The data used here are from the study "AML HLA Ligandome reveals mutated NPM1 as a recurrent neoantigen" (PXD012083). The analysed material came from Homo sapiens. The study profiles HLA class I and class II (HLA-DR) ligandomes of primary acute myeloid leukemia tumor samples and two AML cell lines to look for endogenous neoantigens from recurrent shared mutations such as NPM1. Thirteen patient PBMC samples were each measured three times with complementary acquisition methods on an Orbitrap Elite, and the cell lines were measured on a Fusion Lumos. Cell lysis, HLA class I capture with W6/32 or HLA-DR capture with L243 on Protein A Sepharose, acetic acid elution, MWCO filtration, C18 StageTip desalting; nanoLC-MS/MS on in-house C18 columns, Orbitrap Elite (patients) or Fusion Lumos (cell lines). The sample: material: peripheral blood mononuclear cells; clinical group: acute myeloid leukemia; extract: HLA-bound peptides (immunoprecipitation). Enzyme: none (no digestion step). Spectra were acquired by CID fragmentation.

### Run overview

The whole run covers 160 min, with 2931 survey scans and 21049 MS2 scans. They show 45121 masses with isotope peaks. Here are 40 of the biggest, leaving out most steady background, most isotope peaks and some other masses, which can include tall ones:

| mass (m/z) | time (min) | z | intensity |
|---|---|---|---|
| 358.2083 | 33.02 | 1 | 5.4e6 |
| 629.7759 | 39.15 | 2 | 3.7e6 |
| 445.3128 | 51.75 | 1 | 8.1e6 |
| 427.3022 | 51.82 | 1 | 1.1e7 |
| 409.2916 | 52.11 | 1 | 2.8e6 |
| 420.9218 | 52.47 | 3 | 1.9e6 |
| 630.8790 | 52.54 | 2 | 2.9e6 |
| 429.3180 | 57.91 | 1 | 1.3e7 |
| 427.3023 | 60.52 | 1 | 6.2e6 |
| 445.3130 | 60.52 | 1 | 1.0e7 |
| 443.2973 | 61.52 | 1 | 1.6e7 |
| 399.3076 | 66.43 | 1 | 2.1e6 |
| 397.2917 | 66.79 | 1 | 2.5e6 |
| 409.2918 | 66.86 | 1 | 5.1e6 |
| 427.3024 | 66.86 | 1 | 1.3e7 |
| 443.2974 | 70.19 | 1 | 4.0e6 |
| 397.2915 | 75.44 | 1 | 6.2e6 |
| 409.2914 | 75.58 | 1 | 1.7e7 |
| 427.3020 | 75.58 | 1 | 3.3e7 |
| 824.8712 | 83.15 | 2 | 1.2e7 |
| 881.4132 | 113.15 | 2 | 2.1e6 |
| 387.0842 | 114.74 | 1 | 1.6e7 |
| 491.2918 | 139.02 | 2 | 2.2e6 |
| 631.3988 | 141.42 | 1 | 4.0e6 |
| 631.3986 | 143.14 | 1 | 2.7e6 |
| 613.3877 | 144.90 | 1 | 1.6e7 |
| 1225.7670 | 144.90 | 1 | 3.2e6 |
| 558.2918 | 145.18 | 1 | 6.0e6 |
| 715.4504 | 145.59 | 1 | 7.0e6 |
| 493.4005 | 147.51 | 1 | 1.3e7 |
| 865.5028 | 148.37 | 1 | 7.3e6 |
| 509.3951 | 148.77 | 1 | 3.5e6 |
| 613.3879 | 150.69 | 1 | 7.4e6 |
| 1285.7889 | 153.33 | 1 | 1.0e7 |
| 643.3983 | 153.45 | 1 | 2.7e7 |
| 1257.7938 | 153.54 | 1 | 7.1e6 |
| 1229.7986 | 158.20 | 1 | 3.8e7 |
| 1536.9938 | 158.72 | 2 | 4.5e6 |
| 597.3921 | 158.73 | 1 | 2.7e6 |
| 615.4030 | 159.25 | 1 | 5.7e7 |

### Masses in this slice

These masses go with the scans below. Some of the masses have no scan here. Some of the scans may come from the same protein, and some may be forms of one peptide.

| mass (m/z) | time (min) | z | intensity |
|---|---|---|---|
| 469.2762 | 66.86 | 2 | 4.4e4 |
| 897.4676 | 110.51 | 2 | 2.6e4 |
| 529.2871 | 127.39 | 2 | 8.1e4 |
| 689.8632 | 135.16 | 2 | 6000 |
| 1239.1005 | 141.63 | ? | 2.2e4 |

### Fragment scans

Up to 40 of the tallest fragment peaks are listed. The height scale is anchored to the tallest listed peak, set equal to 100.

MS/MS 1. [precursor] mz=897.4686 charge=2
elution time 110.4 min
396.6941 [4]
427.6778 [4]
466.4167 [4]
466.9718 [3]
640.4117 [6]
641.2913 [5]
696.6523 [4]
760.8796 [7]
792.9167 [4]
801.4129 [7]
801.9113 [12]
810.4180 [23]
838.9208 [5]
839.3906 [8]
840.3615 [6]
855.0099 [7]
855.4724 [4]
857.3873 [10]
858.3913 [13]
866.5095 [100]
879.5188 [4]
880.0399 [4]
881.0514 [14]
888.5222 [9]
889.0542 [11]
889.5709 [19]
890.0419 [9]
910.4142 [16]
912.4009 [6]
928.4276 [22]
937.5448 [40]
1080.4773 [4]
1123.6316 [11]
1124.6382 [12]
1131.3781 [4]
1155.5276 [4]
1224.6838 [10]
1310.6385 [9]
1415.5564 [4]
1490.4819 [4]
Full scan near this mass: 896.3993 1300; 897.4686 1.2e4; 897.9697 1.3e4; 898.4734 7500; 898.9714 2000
Fragment annotation: {"y(6)": 640.41, "b(14)^2": 760.88, "b(15)-H2O^2": 801.41, "b(15)-NH3^2": 801.91, "b(15)^2": 810.42, "b(16)^2": 838.92, "b(8)-H2O": 839.39, "b(8)-NH3": 840.36, "b(8)": 857.39, "y(8)": 866.51, "b(9)-H2O": 910.41, "b(9)": 928.43, "y(9)": 937.54, "y(10)": 1123.63, "y(10) iso1": 1124.64, "y(11)": 1224.68, "b(12)": 1310.64}
Candidate: AQGGQQTWAPERPLVGV (confidence 99%)
Source protein: Filamin-A (FLNA, P21333)

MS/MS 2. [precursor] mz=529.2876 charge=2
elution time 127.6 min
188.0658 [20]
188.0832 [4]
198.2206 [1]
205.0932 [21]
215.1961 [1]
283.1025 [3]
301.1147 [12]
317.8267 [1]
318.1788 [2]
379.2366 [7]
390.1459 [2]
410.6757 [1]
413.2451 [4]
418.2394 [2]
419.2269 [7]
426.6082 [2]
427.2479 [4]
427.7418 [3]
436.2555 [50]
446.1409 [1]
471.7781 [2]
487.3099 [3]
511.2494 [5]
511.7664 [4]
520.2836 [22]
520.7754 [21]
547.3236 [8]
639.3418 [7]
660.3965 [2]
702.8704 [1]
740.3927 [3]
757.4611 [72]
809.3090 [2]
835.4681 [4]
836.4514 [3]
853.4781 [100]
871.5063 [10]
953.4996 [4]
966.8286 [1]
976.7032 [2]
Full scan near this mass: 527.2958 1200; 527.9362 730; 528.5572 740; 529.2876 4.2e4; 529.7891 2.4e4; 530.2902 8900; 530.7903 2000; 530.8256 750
Fragment annotation: {"y(1)": 205.09, "b(3)-H2O": 283.10, "b(3)": 301.11, "y(2)": 318.18, "y(6)^2": 379.24, "b(8)-H2O^2": 418.24, "y(3)": 419.23, "b(8)^2": 427.25, "y(7)-NH3^2": 427.74, "y(7)^2": 436.26, "y(8)^2": 471.78, "b(5)": 511.25, "prec-H2O^2": 520.28, "prec-NH3^2": 520.78, "y(4)": 547.32, "b(6)": 639.34, "y(5)": 660.40, "b(7)": 740.39, "y(6)": 757.46, "b(8)-H2O": 835.47, "b(8)-NH3": 836.45, "b(8)": 853.48, "y(7)": 871.51}
Candidate: DANPLKTLW (confidence 99%)
Source protein: Transforming growth factor beta activator LRRC33 (NRROS, Q86YC3)

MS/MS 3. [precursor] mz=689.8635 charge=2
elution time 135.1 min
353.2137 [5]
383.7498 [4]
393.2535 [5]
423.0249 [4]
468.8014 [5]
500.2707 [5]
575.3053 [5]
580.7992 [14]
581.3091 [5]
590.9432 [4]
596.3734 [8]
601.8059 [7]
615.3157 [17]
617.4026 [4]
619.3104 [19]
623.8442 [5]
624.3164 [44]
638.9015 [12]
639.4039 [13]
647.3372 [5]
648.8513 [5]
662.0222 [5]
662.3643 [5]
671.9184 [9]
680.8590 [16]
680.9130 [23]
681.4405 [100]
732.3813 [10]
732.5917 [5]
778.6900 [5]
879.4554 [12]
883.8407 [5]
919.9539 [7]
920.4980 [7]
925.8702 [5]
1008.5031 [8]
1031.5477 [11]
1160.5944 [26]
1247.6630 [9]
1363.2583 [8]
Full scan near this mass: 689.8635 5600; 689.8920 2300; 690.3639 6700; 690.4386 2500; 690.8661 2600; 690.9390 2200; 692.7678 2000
Fragment annotation: {"b(4)-H2O": 353.21, "b(5)": 500.27, "b(10)^2": 580.80, "b(11)-H2O^2": 615.32, "y(5)": 619.31, "b(11)^2": 624.32, "b(6)": 647.34, "prec-H2O^2": 680.86, "y(6)": 732.38, "y(7)": 879.46, "y(8)": 1008.50, "b(9)": 1031.55, "b(10)": 1160.59}
Candidate: SVALEFLDRESI (confidence 99%)
Source protein: Filamin-A (FLNA, P21333) (or a close relative)

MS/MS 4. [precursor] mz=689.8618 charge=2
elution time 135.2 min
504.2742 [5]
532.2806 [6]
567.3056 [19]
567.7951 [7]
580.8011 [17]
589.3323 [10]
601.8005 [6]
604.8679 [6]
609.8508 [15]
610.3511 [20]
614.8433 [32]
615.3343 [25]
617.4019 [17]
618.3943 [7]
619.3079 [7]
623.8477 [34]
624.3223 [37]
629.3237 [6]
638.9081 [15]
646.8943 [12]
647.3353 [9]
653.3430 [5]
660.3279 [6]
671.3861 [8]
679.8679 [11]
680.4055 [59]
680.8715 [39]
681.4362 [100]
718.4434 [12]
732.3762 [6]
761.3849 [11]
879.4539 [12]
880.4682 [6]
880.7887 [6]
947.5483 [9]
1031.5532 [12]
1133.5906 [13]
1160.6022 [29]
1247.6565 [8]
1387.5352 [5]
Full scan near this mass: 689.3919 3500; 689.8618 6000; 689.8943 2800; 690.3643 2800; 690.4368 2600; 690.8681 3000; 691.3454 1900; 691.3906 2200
The same precursor as scan 3 and at about the same time. The peaks in common include scan 3's b(6), b(9), b(10), b(10)^2, b(11)^2, y(5), y(6) and y(7).
Fragment annotation: {"y(4)": 504.27, "b(10)^2": 580.80, "y(5)": 619.31, "b(11)^2": 624.32, "b(6)-H2O": 629.32, "b(6)": 647.34, "prec-H2O^2": 680.87, "y(6)": 732.38, "y(7)": 879.45, "b(9)": 1031.55, "b(10)": 1160.60}
Candidate: SVALEFLDRESI (confidence 99%)
Source protein: Filamin-A (FLNA, P21333) (or a close relative)

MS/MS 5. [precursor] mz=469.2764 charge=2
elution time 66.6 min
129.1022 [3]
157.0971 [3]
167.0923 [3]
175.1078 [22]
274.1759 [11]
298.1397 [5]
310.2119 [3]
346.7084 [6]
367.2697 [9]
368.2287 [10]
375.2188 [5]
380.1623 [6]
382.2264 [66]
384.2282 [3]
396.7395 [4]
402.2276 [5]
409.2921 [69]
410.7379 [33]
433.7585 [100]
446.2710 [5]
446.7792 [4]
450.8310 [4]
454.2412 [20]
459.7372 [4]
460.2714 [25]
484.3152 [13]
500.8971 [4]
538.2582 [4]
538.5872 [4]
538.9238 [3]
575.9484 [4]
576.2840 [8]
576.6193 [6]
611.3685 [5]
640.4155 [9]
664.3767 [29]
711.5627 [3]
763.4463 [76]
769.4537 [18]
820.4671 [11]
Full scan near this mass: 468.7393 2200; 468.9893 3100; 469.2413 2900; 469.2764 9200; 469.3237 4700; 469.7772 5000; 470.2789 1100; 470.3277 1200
Compared with scan 1, this peptide measures about 856.38 Da lighter. Shared peaks include scan 1's y(6). Shifted by that mass, divided by the ion's charge: that scan's b(15)^2 to 382.23 (b(7)^2 here), b(16)^2 to 410.74 (b(8)^2 here).
Fragment annotation: {"y(2)-H2O": 157.10, "y(2)": 175.11, "y(3)": 274.18, "b(3)": 298.14, "internal PLV": 310.21, "b(7)^2": 382.23, "b(8)-NH3^2": 402.23, "b(8)^2": 410.74, "y(8)^2": 433.76, "b(4)": 454.24, "prec-H2O^2": 460.27, "y(5)": 484.32, "y(6)": 640.42, "b(6)": 664.38, "b(7)": 763.45, "y(7)": 769.45, "b(8)": 820.47}
Candidate: APERPLVGV (confidence 99%)
Source protein: Filamin-A (FLNA, P21333)

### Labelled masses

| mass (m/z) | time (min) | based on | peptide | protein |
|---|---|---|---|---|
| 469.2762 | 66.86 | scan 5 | APERPLVGV | FLNA |
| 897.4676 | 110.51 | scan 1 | AQGGQQTWAPERPLVGV | FLNA |
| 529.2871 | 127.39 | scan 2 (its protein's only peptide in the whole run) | DANPLKTLW | NRROS (rests on one peptide) |
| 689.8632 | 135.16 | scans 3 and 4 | SVALEFLDRESI | FLNA (or a close relative) |
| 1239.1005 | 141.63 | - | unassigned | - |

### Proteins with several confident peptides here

- Scans 1, 3, 4 and 5: 3 peptides of Filamin-A (FLNA, P21333). These scans cover residues 108-119 and 1764-1780 of its 2647 residues. 1 of the peptides could also come from a close relative.